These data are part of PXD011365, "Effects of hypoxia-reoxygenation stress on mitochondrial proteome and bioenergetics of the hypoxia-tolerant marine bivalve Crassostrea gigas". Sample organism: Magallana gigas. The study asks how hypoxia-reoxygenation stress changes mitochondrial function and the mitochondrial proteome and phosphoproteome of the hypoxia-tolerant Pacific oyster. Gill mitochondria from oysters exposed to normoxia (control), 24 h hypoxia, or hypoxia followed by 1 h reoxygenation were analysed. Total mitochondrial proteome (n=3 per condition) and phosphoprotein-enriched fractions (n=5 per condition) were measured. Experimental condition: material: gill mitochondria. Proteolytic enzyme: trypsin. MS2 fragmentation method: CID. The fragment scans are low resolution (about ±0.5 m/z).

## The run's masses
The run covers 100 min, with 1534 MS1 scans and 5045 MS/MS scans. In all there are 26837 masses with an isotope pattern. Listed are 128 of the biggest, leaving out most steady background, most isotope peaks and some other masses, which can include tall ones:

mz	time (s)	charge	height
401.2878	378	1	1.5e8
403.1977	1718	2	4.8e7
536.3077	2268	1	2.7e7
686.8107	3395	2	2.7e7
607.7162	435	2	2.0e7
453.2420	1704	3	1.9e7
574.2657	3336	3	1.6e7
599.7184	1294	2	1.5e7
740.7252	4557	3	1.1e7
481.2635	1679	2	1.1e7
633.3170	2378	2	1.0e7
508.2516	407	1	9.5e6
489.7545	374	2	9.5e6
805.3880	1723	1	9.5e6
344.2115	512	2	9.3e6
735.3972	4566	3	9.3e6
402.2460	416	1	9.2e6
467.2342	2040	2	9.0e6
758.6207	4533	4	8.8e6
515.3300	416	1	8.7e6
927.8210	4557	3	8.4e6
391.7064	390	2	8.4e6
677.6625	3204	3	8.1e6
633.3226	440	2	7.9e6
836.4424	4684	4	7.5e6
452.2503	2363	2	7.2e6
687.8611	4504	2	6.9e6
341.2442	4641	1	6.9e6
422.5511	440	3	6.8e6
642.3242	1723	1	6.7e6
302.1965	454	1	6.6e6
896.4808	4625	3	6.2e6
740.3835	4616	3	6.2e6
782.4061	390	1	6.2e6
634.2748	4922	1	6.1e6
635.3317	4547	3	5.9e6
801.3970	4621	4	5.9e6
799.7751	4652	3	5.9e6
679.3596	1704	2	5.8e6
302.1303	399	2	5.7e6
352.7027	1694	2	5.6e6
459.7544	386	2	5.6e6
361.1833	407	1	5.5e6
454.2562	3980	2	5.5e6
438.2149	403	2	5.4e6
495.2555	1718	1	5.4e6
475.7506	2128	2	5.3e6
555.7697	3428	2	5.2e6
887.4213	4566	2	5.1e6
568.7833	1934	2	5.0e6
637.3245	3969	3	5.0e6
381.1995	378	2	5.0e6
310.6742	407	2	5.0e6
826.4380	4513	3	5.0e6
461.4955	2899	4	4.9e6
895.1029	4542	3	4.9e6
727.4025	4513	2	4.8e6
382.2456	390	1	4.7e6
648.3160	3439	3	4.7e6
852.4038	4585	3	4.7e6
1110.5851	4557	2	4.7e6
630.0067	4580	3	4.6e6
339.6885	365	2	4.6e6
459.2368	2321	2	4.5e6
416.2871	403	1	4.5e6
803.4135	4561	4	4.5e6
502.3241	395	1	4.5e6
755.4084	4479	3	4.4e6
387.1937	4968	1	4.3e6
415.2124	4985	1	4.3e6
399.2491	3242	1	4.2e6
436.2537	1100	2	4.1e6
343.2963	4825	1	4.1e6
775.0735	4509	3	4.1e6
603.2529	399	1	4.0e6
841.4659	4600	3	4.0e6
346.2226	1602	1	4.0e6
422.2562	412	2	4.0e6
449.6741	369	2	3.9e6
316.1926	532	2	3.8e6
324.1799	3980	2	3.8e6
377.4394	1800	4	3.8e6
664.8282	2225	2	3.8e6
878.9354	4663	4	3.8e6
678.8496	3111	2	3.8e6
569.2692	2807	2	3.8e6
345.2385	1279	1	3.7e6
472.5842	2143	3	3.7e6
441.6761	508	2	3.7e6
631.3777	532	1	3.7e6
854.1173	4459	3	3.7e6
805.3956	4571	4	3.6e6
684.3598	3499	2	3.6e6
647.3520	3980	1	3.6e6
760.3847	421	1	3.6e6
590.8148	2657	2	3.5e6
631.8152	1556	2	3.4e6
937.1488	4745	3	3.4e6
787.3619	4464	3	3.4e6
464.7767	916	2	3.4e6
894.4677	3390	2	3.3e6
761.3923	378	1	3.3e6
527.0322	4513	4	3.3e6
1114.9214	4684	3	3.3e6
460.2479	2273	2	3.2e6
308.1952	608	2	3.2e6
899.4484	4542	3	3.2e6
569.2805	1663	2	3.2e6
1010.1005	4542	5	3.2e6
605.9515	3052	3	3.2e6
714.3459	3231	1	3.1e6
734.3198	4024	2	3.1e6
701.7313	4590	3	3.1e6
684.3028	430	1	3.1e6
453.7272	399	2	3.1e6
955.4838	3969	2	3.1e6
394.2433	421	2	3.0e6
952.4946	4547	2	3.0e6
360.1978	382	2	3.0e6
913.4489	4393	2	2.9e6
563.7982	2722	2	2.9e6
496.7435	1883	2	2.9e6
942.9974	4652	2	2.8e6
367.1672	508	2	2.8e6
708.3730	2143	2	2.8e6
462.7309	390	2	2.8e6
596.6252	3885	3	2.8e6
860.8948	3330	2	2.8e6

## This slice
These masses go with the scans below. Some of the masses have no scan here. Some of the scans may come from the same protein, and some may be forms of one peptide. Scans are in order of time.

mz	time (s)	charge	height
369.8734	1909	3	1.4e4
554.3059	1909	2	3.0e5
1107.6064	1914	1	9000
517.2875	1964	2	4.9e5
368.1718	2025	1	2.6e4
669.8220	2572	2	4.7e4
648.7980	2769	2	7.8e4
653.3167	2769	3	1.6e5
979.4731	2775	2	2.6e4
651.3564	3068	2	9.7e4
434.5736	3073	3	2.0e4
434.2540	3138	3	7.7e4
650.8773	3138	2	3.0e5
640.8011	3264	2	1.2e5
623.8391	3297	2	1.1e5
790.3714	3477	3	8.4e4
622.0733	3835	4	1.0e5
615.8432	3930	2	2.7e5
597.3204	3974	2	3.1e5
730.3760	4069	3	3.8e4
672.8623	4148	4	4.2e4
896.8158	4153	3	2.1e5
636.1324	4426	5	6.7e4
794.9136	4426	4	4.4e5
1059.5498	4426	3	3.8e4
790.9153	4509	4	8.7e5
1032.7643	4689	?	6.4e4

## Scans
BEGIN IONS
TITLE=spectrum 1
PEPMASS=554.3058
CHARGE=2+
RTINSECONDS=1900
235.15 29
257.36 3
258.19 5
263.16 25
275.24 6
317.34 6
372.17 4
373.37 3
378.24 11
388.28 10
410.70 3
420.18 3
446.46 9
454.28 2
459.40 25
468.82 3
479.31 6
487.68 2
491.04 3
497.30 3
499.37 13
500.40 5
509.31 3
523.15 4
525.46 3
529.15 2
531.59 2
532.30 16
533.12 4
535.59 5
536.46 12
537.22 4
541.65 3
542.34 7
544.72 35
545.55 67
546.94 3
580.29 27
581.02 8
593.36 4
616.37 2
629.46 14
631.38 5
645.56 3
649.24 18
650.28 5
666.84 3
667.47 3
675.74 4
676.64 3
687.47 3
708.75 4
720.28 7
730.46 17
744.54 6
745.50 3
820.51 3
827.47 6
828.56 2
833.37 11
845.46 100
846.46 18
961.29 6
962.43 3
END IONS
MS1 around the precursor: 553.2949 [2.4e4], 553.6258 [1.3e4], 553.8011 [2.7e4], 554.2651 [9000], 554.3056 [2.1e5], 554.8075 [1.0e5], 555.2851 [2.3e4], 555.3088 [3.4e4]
Peptide call: YVDTAVAIQK
Certainty: very strong, 99%
Source protein: Mitochondrial import inner membrane translocase subunit (A0A8W8LEZ1, Magallana gigas)
Explained peaks: 275.24 is y2, 388.28 is y3, 459.40 is y4, 629.46 is y6, 730.46 is y7, 845.46 is y8, 263.16 is b2, 378.24 is b3, 479.31 is b4, 649.24 is b6, 720.28 is b7, 833.37 is b8, 258.19 is y2-17, 827.47 is y8-18, 532.30 is b5-18, 631.38 is b6-18, 235.15 is a2, 545.55 is prec-18^2, 533.12 is b5-18 isotope, 650.28 is b6 isotope, 846.46 is y8 isotope

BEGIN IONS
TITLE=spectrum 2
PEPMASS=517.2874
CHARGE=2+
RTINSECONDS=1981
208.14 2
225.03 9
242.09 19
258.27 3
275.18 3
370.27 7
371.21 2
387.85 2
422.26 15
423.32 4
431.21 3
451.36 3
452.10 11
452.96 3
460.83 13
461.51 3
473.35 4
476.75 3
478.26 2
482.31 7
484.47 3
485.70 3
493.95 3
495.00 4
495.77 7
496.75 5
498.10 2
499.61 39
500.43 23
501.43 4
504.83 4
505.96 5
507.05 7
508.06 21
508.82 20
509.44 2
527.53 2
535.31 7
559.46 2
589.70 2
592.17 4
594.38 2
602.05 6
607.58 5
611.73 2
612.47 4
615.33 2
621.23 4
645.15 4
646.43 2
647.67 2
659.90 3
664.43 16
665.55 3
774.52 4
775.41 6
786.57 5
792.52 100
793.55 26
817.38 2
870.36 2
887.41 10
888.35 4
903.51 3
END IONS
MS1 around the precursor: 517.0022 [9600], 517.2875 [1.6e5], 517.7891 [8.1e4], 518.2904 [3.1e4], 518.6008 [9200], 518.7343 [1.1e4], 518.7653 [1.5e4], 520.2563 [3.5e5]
Peptide call: IQQEIFQK
Certainty: very strong, 99%
Source protein: Mitochondrial import inner membrane translocase subunit (A0A8W8LEZ1, Magallana gigas)
Explained peaks: 275.18 is y2, 422.26 is y3, 535.31 is y4, 664.43 is y5, 792.52 is y6, 460.83 is y7^2, 242.09 is b2, 370.27 is b3, 499.61 is b4, 612.47 is b5, 887.41 is b7, 646.43 is y5-18, 774.52 is y6-18, 775.41 is y6-17, 903.51 is y7-17, 225.03 is b2-17, 482.31 is b4-17, 594.38 is b5-18, 508.06 is prec-18^2, 371.21 is b3 isotope, 423.32 is y3 isotope, 665.55 is y5 isotope, 793.55 is y6 isotope, 888.35 is b7 isotope

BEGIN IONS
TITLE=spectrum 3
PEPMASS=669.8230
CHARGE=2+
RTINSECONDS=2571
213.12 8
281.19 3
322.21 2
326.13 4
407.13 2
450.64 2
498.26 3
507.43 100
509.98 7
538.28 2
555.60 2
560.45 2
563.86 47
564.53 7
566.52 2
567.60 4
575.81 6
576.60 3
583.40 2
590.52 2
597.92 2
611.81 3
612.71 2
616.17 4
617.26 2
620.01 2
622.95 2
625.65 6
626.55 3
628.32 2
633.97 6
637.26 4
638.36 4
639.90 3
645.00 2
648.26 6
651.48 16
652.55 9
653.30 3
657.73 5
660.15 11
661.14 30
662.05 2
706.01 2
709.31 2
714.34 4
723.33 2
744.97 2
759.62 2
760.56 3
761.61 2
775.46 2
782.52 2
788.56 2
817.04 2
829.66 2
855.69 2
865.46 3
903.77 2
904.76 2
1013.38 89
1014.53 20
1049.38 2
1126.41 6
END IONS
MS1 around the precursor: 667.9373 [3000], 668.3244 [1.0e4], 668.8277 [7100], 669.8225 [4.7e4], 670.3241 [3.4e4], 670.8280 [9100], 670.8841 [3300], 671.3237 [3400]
Peptide call: LVIPSDM(+15.99)GYGDR
Certainty: very strong, 99%
Source protein: peptidylprolyl isomerase (CGI_10022305, K1R1I0, Magallana gigas)
Explained peaks: 714.34 is y6, 1013.38 is y9, 507.43 is y9^2, 1126.41 is y10, 563.86 is y10^2, 213.12 is b2, 326.13 is b3, 1049.38 is b10, 661.14 is prec-18^2, 1014.53 is y9 isotope

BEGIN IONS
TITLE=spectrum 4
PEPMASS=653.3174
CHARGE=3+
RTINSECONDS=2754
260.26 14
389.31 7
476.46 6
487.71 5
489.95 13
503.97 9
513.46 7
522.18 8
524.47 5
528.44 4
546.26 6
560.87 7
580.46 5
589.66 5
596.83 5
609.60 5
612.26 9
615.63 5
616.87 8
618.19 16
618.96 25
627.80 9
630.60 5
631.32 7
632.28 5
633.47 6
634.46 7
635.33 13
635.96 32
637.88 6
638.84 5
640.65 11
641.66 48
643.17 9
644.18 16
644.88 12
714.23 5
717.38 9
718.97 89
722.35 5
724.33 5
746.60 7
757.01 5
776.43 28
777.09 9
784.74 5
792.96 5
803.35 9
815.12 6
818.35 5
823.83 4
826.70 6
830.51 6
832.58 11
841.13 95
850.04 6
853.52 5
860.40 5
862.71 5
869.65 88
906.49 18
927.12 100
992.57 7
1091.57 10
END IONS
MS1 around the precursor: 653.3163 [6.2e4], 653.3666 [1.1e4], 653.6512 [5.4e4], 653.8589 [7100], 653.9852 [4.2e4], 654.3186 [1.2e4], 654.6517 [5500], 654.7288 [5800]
Peptide call: KLDGVPVIREEAEDEGDS
Certainty: strong, 90%
Source protein: Dynein axonemal light chain 1 (A0A8W8I203, Magallana gigas)
Explained peaks: 522.18 is y5, 722.35 is y7, 513.46 is b5, 489.95 is b9^2, 618.96 is b11^2, 718.97 is b13^2, 776.43 is b14^2, 841.13 is b15^2, 869.65 is b16^2, 927.12 is b17^2, 906.49 is y17-18^2

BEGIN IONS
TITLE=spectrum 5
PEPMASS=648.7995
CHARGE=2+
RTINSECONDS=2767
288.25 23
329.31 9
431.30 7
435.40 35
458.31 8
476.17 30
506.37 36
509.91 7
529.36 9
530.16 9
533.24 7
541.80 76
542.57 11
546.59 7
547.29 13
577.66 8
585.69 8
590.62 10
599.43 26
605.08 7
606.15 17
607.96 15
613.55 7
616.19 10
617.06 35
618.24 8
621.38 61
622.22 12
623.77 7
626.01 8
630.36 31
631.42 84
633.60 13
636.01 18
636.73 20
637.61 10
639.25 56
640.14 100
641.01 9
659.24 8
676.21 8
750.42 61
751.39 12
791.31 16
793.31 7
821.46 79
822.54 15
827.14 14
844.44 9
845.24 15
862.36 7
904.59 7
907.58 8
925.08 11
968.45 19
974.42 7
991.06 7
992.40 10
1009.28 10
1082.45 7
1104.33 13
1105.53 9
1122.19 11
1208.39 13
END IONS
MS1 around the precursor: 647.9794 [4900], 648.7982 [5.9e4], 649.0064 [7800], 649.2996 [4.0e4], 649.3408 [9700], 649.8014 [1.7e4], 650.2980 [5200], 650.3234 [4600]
Peptide call: VDNM(+15.99)AEDAFLR
Certainty: very strong, 99%
Source protein: C-type lectin domain-containing protein (A0A8W8MZS0, Magallana gigas)
Explained peaks: 288.25 is y2, 435.40 is y3, 506.37 is y4, 621.38 is y5, 750.42 is y6, 821.46 is y7, 968.45 is y8, 1082.45 is y9, 541.80 is y9^2, 599.43 is y10^2, 329.31 is b3, 476.17 is b4, 547.29 is b5, 676.21 is b6, 791.31 is b7, 862.36 is b8, 1009.28 is b9, 458.31 is b4-18, 659.24 is b6-17, 844.44 is b8-18, 845.24 is b8-17, 992.40 is b9-17, 640.14 is prec-18^2, 622.22 is y5 isotope, 751.39 is y6 isotope, 822.54 is y7 isotope

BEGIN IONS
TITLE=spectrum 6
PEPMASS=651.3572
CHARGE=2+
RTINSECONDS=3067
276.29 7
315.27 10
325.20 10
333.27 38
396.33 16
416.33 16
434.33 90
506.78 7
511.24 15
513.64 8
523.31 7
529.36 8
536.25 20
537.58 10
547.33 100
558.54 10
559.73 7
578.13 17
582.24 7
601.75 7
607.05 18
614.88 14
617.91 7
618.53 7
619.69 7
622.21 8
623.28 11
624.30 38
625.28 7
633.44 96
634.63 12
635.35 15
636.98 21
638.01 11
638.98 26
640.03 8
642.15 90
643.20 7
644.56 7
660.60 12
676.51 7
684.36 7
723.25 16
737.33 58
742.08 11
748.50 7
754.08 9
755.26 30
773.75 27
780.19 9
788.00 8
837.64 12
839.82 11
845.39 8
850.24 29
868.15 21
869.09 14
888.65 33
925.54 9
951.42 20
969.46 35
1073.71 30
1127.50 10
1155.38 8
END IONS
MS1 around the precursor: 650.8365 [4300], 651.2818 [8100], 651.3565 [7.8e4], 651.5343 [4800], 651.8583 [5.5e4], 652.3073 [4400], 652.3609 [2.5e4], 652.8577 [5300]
Peptide call: EVNADLIITGTR
Certainty: very strong, 99%
Source protein: UspA domain-containing protein (CGI_10025135, K1RXH3, Magallana gigas)
Explained peaks: 276.29 is y2, 333.27 is y3, 434.33 is y4, 547.33 is y5, 660.60 is y6, 773.75 is y7, 888.65 is y8, 1073.71 is y10, 537.58 is y10^2, 529.36 is b5, 755.26 is b7, 969.46 is b9, 1127.50 is b11, 416.33 is y4-18, 325.20 is b3-18, 396.33 is b4-18, 511.24 is b5-18, 624.30 is b6-18, 737.33 is b7-18, 951.42 is b9-18, 315.27 is a3 or y3-18

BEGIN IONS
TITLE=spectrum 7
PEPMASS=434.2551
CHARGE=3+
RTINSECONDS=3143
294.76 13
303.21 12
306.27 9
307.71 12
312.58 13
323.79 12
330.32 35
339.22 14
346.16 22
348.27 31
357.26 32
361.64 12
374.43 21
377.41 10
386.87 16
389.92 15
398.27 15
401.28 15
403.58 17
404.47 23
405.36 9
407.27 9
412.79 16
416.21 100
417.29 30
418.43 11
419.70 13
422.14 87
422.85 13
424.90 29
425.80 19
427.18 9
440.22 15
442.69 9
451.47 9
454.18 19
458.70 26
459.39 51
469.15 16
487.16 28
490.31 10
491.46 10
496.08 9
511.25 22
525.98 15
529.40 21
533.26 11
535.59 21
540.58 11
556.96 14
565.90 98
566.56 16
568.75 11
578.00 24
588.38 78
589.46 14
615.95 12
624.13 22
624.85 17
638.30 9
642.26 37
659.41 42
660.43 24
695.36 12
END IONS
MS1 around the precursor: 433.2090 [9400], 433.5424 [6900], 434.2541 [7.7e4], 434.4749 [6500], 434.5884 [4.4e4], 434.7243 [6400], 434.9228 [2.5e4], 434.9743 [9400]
Peptide call: AVTGLSLAEIQAK
Certainty: very strong, 99%
Source protein: Large ribosomal subunit protein eL24 (rpl24, Q70MN8, Magallana gigas)
Explained peaks: 346.16 is y3, 459.39 is y4, 588.38 is y5, 659.41 is y6, 330.32 is y6^2, 386.87 is y7^2, 565.90 is y11^2, 529.40 is b6, 642.26 is b7, 357.26 is b8^2, 422.14 is b9^2, 578.00 is b12^2, 348.27 is b8-18^2, 589.46 is y5 isotope

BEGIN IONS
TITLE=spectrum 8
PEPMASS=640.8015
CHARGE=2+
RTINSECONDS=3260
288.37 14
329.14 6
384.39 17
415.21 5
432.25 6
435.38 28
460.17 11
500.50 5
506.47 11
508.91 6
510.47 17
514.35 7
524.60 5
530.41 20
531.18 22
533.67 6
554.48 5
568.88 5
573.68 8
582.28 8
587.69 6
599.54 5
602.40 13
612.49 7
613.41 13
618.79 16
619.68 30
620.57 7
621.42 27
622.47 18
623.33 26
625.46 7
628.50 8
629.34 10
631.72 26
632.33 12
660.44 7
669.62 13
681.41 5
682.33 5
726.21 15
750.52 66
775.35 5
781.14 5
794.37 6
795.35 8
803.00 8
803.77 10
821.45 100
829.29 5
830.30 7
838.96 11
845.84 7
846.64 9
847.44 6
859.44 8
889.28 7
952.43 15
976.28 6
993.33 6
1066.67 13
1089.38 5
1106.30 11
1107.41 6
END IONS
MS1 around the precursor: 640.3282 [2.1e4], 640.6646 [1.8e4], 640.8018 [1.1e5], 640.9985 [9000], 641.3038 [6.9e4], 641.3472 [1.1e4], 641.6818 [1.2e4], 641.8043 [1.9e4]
Compared with scan 5, this peptide measures about 16.00 Da lighter. Recurring here: scan 5's b3, y2, y3, y4, y5, y6 and y7. Moved by the same mass: that scan's b4 to 460.17, b5 to 531.18, b6 to 660.44, b7 to 775.35, b8 to 846.64.
Peptide call: VDNMAEDAFLR
Certainty: very strong, 99%
Source protein: C-type lectin domain-containing protein (A0A8W8MZS0, Magallana gigas)
Explained peaks: 288.37 is y2, 435.38 is y3, 506.47 is y4, 621.42 is y5, 750.52 is y6, 821.45 is y7, 952.43 is y8, 1066.67 is y9, 329.14 is b3, 460.17 is b4, 531.18 is b5, 660.44 is b6, 775.35 is b7, 846.64 is b8, 993.33 is b9, 514.35 is b5-17, 829.29 is b8-17, 432.25 is a4, 631.72 is prec-18^2

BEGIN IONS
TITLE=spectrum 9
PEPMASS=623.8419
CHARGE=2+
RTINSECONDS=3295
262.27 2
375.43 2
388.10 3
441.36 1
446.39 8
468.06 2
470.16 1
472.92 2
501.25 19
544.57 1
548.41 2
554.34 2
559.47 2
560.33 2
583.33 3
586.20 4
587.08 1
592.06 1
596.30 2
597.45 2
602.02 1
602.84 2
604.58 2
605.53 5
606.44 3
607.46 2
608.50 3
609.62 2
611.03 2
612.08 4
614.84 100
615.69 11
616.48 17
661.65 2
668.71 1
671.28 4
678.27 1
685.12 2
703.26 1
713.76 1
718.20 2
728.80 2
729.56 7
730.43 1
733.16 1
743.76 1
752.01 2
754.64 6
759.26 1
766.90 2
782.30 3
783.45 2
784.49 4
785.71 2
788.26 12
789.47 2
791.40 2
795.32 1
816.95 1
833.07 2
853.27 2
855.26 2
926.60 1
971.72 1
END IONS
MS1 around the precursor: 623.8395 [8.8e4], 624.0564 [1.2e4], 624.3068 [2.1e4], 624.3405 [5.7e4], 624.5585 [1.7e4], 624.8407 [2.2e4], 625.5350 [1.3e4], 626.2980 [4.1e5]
Peptide call: QM(+15.99)ELIGLAIDK
Certainty: very strong, 99%
Source protein: Transgelin (CGI_10006016, K1PFT9, Magallana gigas)
Explained peaks: 262.27 is y2, 375.43 is y3, 446.39 is y4, 559.47 is y5, 616.48 is y6, 729.56 is y7, 388.10 is b3-17, 501.25 is b4-17, 784.49 is b7-17, 614.84 is prec-18^2, 730.43 is y7 isotope

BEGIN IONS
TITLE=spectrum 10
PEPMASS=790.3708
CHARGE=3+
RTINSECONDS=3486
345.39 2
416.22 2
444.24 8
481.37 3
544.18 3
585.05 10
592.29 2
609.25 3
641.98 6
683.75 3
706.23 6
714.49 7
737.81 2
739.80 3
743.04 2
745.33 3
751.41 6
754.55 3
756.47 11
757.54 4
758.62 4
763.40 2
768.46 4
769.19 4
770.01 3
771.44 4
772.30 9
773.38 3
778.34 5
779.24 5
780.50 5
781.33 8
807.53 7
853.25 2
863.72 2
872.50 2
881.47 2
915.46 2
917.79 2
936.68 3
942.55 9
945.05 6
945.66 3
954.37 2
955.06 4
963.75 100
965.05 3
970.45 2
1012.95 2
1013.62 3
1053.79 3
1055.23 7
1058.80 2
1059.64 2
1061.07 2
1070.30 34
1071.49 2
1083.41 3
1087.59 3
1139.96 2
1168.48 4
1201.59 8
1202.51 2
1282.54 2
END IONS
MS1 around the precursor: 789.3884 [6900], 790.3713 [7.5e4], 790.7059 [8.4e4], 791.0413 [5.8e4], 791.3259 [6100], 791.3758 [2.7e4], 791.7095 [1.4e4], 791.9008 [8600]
Peptide call: TENVPNRFENPEWFQGYGGK
Certainty: very strong, 99%
Source protein: Uncharacterized protein (CGI_10021467, K1Q7P7, Magallana gigas)
Explained peaks: 481.37 is y5, 609.25 is y6, 756.47 is y7, 942.55 is y8, 1168.48 is y10, 585.05 is y10^2, 1282.54 is y11, 963.75 is y16^2, 1070.30 is y18^2, 444.24 is b4, 1087.59 is b9, 1201.59 is b10, 714.49 is b12^2, 807.53 is b13^2, 945.05 is b15^2, 1055.23 is b17^2, 757.54 is y7 isotope, 1202.51 is b10 isotope

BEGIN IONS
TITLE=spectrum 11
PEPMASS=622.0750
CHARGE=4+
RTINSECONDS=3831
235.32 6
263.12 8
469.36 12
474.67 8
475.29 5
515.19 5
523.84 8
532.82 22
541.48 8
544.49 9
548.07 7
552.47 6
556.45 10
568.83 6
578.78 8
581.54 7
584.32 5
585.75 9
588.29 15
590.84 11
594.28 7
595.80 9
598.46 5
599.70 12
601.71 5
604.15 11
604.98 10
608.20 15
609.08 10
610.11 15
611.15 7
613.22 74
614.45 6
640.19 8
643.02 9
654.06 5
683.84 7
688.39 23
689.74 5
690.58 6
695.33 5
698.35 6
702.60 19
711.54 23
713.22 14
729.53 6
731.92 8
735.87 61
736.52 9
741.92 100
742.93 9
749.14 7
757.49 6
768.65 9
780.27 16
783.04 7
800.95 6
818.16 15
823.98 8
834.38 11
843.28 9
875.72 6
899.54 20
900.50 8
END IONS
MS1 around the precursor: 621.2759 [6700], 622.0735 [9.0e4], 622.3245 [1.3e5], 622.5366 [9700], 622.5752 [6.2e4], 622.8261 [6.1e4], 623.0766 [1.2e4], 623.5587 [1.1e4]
Peptide call: FDSSLDRNEPFKFTLGSGQVIK
Certainty: strong, 90%
Source protein: peptidylprolyl isomerase (CGI_10022305, K1R1I0, Magallana gigas)
Explained peaks: 544.49 is y5, 688.39 is y7, 711.54 is y13^2, 741.92 is y20^3, 263.12 is b2, 532.82 is b9^2, 843.28 is b14^2, 899.54 is b15^2, 469.36 is y4-18, 735.87 is y20-18^3, 613.22 is b16-18^3 or y6-18

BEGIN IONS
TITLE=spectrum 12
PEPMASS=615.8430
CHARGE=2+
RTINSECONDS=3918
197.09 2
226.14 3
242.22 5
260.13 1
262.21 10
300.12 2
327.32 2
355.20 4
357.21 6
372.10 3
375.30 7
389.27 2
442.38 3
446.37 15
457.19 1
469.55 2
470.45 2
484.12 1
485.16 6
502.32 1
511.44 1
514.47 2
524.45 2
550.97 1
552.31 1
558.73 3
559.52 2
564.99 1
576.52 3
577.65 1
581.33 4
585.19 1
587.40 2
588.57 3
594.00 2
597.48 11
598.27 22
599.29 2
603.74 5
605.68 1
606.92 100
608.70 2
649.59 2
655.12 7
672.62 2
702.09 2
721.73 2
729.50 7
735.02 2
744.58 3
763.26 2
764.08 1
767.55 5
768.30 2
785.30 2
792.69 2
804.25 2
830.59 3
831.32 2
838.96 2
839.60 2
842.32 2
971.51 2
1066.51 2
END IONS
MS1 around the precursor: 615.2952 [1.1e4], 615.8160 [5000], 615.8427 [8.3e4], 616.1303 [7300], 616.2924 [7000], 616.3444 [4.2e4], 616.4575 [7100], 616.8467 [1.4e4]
Compared with scan 9, the neutral mass is about 16.00 Da lighter. Recurring here: that scan's y2, y3, y4 and y7.
Peptide call: QMELIGLAIDK
Certainty: very strong, 99%
Source protein: Transgelin (CGI_10006016, K1PFT9, Magallana gigas)
Explained peaks: 262.21 is y2, 375.30 is y3, 446.37 is y4, 729.50 is y7, 971.51 is y9, 357.21 is y3-18, 242.22 is b2-18, 372.10 is b3-17, 485.16 is b4-17, 597.48 is b5-18, 767.55 is b7-18, 839.60 is b8-17, 1066.51 is b10-18, 587.40 is a5, 598.27 is b5-17 or y6-18, 606.92 is prec-18^2

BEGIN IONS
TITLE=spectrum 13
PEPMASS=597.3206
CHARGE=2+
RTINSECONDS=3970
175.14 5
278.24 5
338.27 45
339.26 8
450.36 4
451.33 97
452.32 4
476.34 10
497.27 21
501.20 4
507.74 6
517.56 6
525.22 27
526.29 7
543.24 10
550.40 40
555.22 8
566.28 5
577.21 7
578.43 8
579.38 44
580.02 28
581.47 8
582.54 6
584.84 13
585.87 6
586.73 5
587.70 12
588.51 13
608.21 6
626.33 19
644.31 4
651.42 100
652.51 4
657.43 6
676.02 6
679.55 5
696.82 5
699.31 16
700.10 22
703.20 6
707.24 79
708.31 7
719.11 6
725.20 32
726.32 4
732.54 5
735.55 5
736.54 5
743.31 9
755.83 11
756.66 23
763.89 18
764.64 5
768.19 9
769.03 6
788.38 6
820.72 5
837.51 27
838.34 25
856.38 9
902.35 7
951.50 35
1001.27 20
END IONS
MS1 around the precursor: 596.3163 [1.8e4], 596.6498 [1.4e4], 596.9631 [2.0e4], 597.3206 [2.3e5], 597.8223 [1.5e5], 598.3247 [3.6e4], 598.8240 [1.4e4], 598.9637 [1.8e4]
Peptide call: EINWTVLYR
Certainty: very strong, 99%
Source protein: Large ribosomal subunit protein eL24 (rpl24, Q70MN8, Magallana gigas)
Explained peaks: 175.14 is y1, 338.27 is y2, 451.33 is y3, 550.40 is y4, 651.42 is y5, 837.51 is y6, 951.50 is y7, 476.34 is y7^2, 543.24 is b4, 644.31 is b5, 743.31 is b6, 856.38 is b7, 525.22 is b4-18, 626.33 is b5-18, 588.51 is prec-18^2, 452.32 is y3 isotope, 652.51 is y5 isotope

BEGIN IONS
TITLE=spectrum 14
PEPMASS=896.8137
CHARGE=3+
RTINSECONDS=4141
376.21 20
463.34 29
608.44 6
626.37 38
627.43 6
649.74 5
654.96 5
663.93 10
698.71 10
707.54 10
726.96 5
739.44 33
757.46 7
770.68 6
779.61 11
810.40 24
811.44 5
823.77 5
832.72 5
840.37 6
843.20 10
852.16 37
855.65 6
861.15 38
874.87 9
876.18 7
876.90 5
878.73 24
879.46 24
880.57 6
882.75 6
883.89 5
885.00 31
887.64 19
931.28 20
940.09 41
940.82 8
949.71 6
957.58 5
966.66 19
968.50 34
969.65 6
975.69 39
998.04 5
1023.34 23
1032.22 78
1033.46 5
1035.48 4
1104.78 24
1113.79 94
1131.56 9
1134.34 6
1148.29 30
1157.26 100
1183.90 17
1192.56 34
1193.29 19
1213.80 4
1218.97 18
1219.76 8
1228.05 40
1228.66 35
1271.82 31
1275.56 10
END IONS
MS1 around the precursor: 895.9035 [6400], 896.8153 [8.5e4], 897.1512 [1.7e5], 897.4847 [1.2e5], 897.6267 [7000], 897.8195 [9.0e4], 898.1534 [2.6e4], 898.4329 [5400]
Peptide call: KLVQTPVQVYGLSGSYASALYSAASK
Certainty: very strong, 99%
Source protein: Oligomycin sensitivity conferral protein (A0A8W8J504, Magallana gigas)
Explained peaks: 376.21 is y4, 463.34 is y5, 626.37 is y6, 739.44 is y7, 810.40 is y8, 968.50 is y10, 1131.56 is y11, 1275.56 is y13, 1213.80 is b11, 663.93 is b12^2, 707.54 is b13^2, 779.61 is b15^2, 861.15 is b16^2, 940.09 is b18^2, 975.69 is b19^2, 1032.22 is b20^2, 1113.79 is b21^2, 1157.26 is b22^2, 1192.56 is b23^2, 1228.05 is b24^2, 1271.82 is b25^2, 879.46 is y9-18, 698.71 is b13-18^2, 726.96 is b14-18^2, 852.16 is b16-18^2, 887.64 is b17-18^2, 931.28 is b18-18^2, 966.66 is b19-18^2, 1023.34 is b20-18^2, 1104.78 is b21-18^2, 1148.29 is b22-18^2, 1183.90 is b23-18^2, 627.43 is y6 isotope, 811.44 is y8 isotope, 880.57 is y9-18 isotope, 969.65 is y10 isotope

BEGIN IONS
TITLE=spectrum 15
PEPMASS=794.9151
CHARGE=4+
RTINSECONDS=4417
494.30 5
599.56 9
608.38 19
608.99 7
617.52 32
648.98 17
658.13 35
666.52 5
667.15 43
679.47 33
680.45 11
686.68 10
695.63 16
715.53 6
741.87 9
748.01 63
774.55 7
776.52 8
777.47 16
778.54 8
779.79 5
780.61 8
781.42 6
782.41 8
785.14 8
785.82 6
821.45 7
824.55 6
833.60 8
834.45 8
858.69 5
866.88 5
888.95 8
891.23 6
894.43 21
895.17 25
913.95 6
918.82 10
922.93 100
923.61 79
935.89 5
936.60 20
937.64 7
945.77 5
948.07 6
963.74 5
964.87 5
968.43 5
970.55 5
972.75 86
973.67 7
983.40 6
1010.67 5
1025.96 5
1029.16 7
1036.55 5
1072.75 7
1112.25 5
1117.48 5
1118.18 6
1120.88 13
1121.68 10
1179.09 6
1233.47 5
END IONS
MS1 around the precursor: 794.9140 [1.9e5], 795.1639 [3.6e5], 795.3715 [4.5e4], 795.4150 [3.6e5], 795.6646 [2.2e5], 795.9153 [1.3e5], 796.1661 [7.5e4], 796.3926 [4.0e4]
Peptide call: LHLQTEVDPSLVGGM(+15.99)TVTIGDKFIDM(+15.99)SLK
Certainty: strong, 90%
Source protein: Oligomycin sensitivity conferral protein (A0A8W8J504, Magallana gigas)
Explained peaks: 494.30 is y4, 894.43 is y16^2, 922.93 is y17^2, 972.75 is y18^2, 648.98 is y18^3, 1029.16 is y19^2, 1072.75 is y20^2, 748.01 is y21^3, 821.45 is b7, 936.60 is b8, 617.52 is b11^2, 667.15 is b12^2, 695.63 is b13^2, 948.07 is b18^2, 741.87 is y13^2 or y21-18^3, 937.64 is b8 isotope

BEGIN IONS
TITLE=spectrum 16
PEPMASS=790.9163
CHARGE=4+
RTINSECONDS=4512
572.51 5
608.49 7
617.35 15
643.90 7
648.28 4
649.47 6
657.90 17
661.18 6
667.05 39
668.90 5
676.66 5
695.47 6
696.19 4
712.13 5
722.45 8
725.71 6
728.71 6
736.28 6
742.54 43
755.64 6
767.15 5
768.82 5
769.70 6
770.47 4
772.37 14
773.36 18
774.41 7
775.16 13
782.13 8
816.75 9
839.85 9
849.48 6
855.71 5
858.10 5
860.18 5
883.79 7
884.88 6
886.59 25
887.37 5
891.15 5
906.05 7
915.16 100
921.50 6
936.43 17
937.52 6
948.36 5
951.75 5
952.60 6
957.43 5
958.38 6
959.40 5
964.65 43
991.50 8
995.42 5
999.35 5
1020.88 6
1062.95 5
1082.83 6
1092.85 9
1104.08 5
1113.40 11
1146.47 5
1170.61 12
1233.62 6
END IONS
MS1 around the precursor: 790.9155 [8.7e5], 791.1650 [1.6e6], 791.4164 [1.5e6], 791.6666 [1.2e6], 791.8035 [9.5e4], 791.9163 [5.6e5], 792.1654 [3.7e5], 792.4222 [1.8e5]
Against scan 15, this peptide measures about 16.00 Da lighter. Shared peaks include scan 15's b8, b11^2 and b12^2. Shifted by that mass, divided by the ion's charge: that scan's y16^2 to 886.59, y17^2 to 915.16, y18^2 to 964.65.
Peptide call: LHLQTEVDPSLVGGMTVTIGDKFIDM(+15.99)SLK
Certainty: moderate, 70%
Not ruled out: LHLQTEVDPSLVGGM(+15.99)TVTIGDKFIDMSLK (very weak, 20%)
Source protein: Oligomycin sensitivity conferral protein (A0A8W8J504, Magallana gigas)
Explained peaks (first sequence): 858.10 is y15^2, 886.59 is y16^2, 915.16 is y17^2, 964.65 is y18^2, 1113.40 is y21^2, 1170.61 is y22^2, 936.43 is b8, 1233.62 is b11, 617.35 is b11^2, 667.05 is b12^2, 839.85 is b16^2, 722.45 is y6 or b6, 937.52 is b8 isotope

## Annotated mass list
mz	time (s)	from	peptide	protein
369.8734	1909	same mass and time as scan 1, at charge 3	YVDTAVAIQK	Mitochondrial import inner membrane translocase subunit (A0A8W8LEZ1)
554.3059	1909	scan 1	YVDTAVAIQK	Mitochondrial import inner membrane translocase subunit (A0A8W8LEZ1)
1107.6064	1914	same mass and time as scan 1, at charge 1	YVDTAVAIQK	Mitochondrial import inner membrane translocase subunit (A0A8W8LEZ1)
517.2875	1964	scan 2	IQQEIFQK	Mitochondrial import inner membrane translocase subunit (A0A8W8LEZ1)
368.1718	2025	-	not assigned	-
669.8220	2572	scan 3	LVIPSDM(+15.99)GYGDR	peptidylprolyl isomerase (K1R1I0)
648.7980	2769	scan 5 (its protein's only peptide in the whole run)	VDNM(+15.99)AEDAFLR	C-type lectin domain-containing protein (A0A8W8MZS0) (rests on one peptide)
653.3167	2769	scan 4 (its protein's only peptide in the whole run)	KLDGVPVIREEAEDEGDS	Dynein axonemal light chain 1 (A0A8W8I203) (rests on one peptide)
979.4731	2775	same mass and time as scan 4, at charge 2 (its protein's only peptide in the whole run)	KLDGVPVIREEAEDEGDS	Dynein axonemal light chain 1 (A0A8W8I203) (rests on one peptide)
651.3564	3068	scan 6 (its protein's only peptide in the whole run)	EVNADLIITGTR	UspA domain-containing protein (K1RXH3) (rests on one peptide)
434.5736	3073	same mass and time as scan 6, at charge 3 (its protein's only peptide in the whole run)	EVNADLIITGTR	UspA domain-containing protein (K1RXH3) (rests on one peptide)
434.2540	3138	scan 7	AVTGLSLAEIQAK	rpl24
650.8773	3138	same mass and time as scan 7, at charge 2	AVTGLSLAEIQAK	rpl24
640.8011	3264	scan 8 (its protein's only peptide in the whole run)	VDNMAEDAFLR	C-type lectin domain-containing protein (A0A8W8MZS0) (rests on one peptide)
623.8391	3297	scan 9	QM(+15.99)ELIGLAIDK	Transgelin (K1PFT9)
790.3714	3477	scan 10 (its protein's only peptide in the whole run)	TENVPNRFENPEWFQGYGGK	Uncharacterized protein (K1Q7P7) (rests on one peptide)
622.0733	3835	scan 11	FDSSLDRNEPFKFTLGSGQVIK	peptidylprolyl isomerase (K1R1I0)
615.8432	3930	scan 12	QMELIGLAIDK	Transgelin (K1PFT9)
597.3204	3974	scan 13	EINWTVLYR	rpl24
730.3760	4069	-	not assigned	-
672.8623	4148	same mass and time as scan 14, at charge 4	KLVQTPVQVYGLSGSYASALYSAASK	Oligomycin sensitivity conferral protein (A0A8W8J504)
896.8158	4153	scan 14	KLVQTPVQVYGLSGSYASALYSAASK	Oligomycin sensitivity conferral protein (A0A8W8J504)
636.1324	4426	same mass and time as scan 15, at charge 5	LHLQTEVDPSLVGGM(+15.99)TVTIGDKFIDM(+15.99)SLK	Oligomycin sensitivity conferral protein (A0A8W8J504)
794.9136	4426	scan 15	LHLQTEVDPSLVGGM(+15.99)TVTIGDKFIDM(+15.99)SLK	Oligomycin sensitivity conferral protein (A0A8W8J504)
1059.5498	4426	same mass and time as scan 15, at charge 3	LHLQTEVDPSLVGGM(+15.99)TVTIGDKFIDM(+15.99)SLK	Oligomycin sensitivity conferral protein (A0A8W8J504)
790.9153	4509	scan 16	LHLQTEVDPSLVGGMTVTIGDKFIDM(+15.99)SLK (site uncertain)	Oligomycin sensitivity conferral protein (A0A8W8J504)
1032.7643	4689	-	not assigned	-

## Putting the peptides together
- Scans 1 and 2: 2 peptides of Mitochondrial import inner membrane translocase subunit (A0A8W8LEZ1, Magallana gigas). These scans cover residues 49-56 and 87-96 of its 107 residues.
- Scans 3 and 11: 2 peptides of peptidylprolyl isomerase (CGI_10022305, K1R1I0, Magallana gigas). These scans cover residues 69-90 and 107-118 of its 145 residues.
- Scans 7 and 13: 2 peptides of Large ribosomal subunit protein eL24 (rpl24, Q70MN8, Magallana gigas). These scans cover residues 50-58 and 83-95 of its 158 residues.
- Scans 14, 15 and 16: 2 peptides of Oligomycin sensitivity conferral protein (A0A8W8J504, Magallana gigas). These scans cover residues 21-46 and 167-195 of its 210 residues.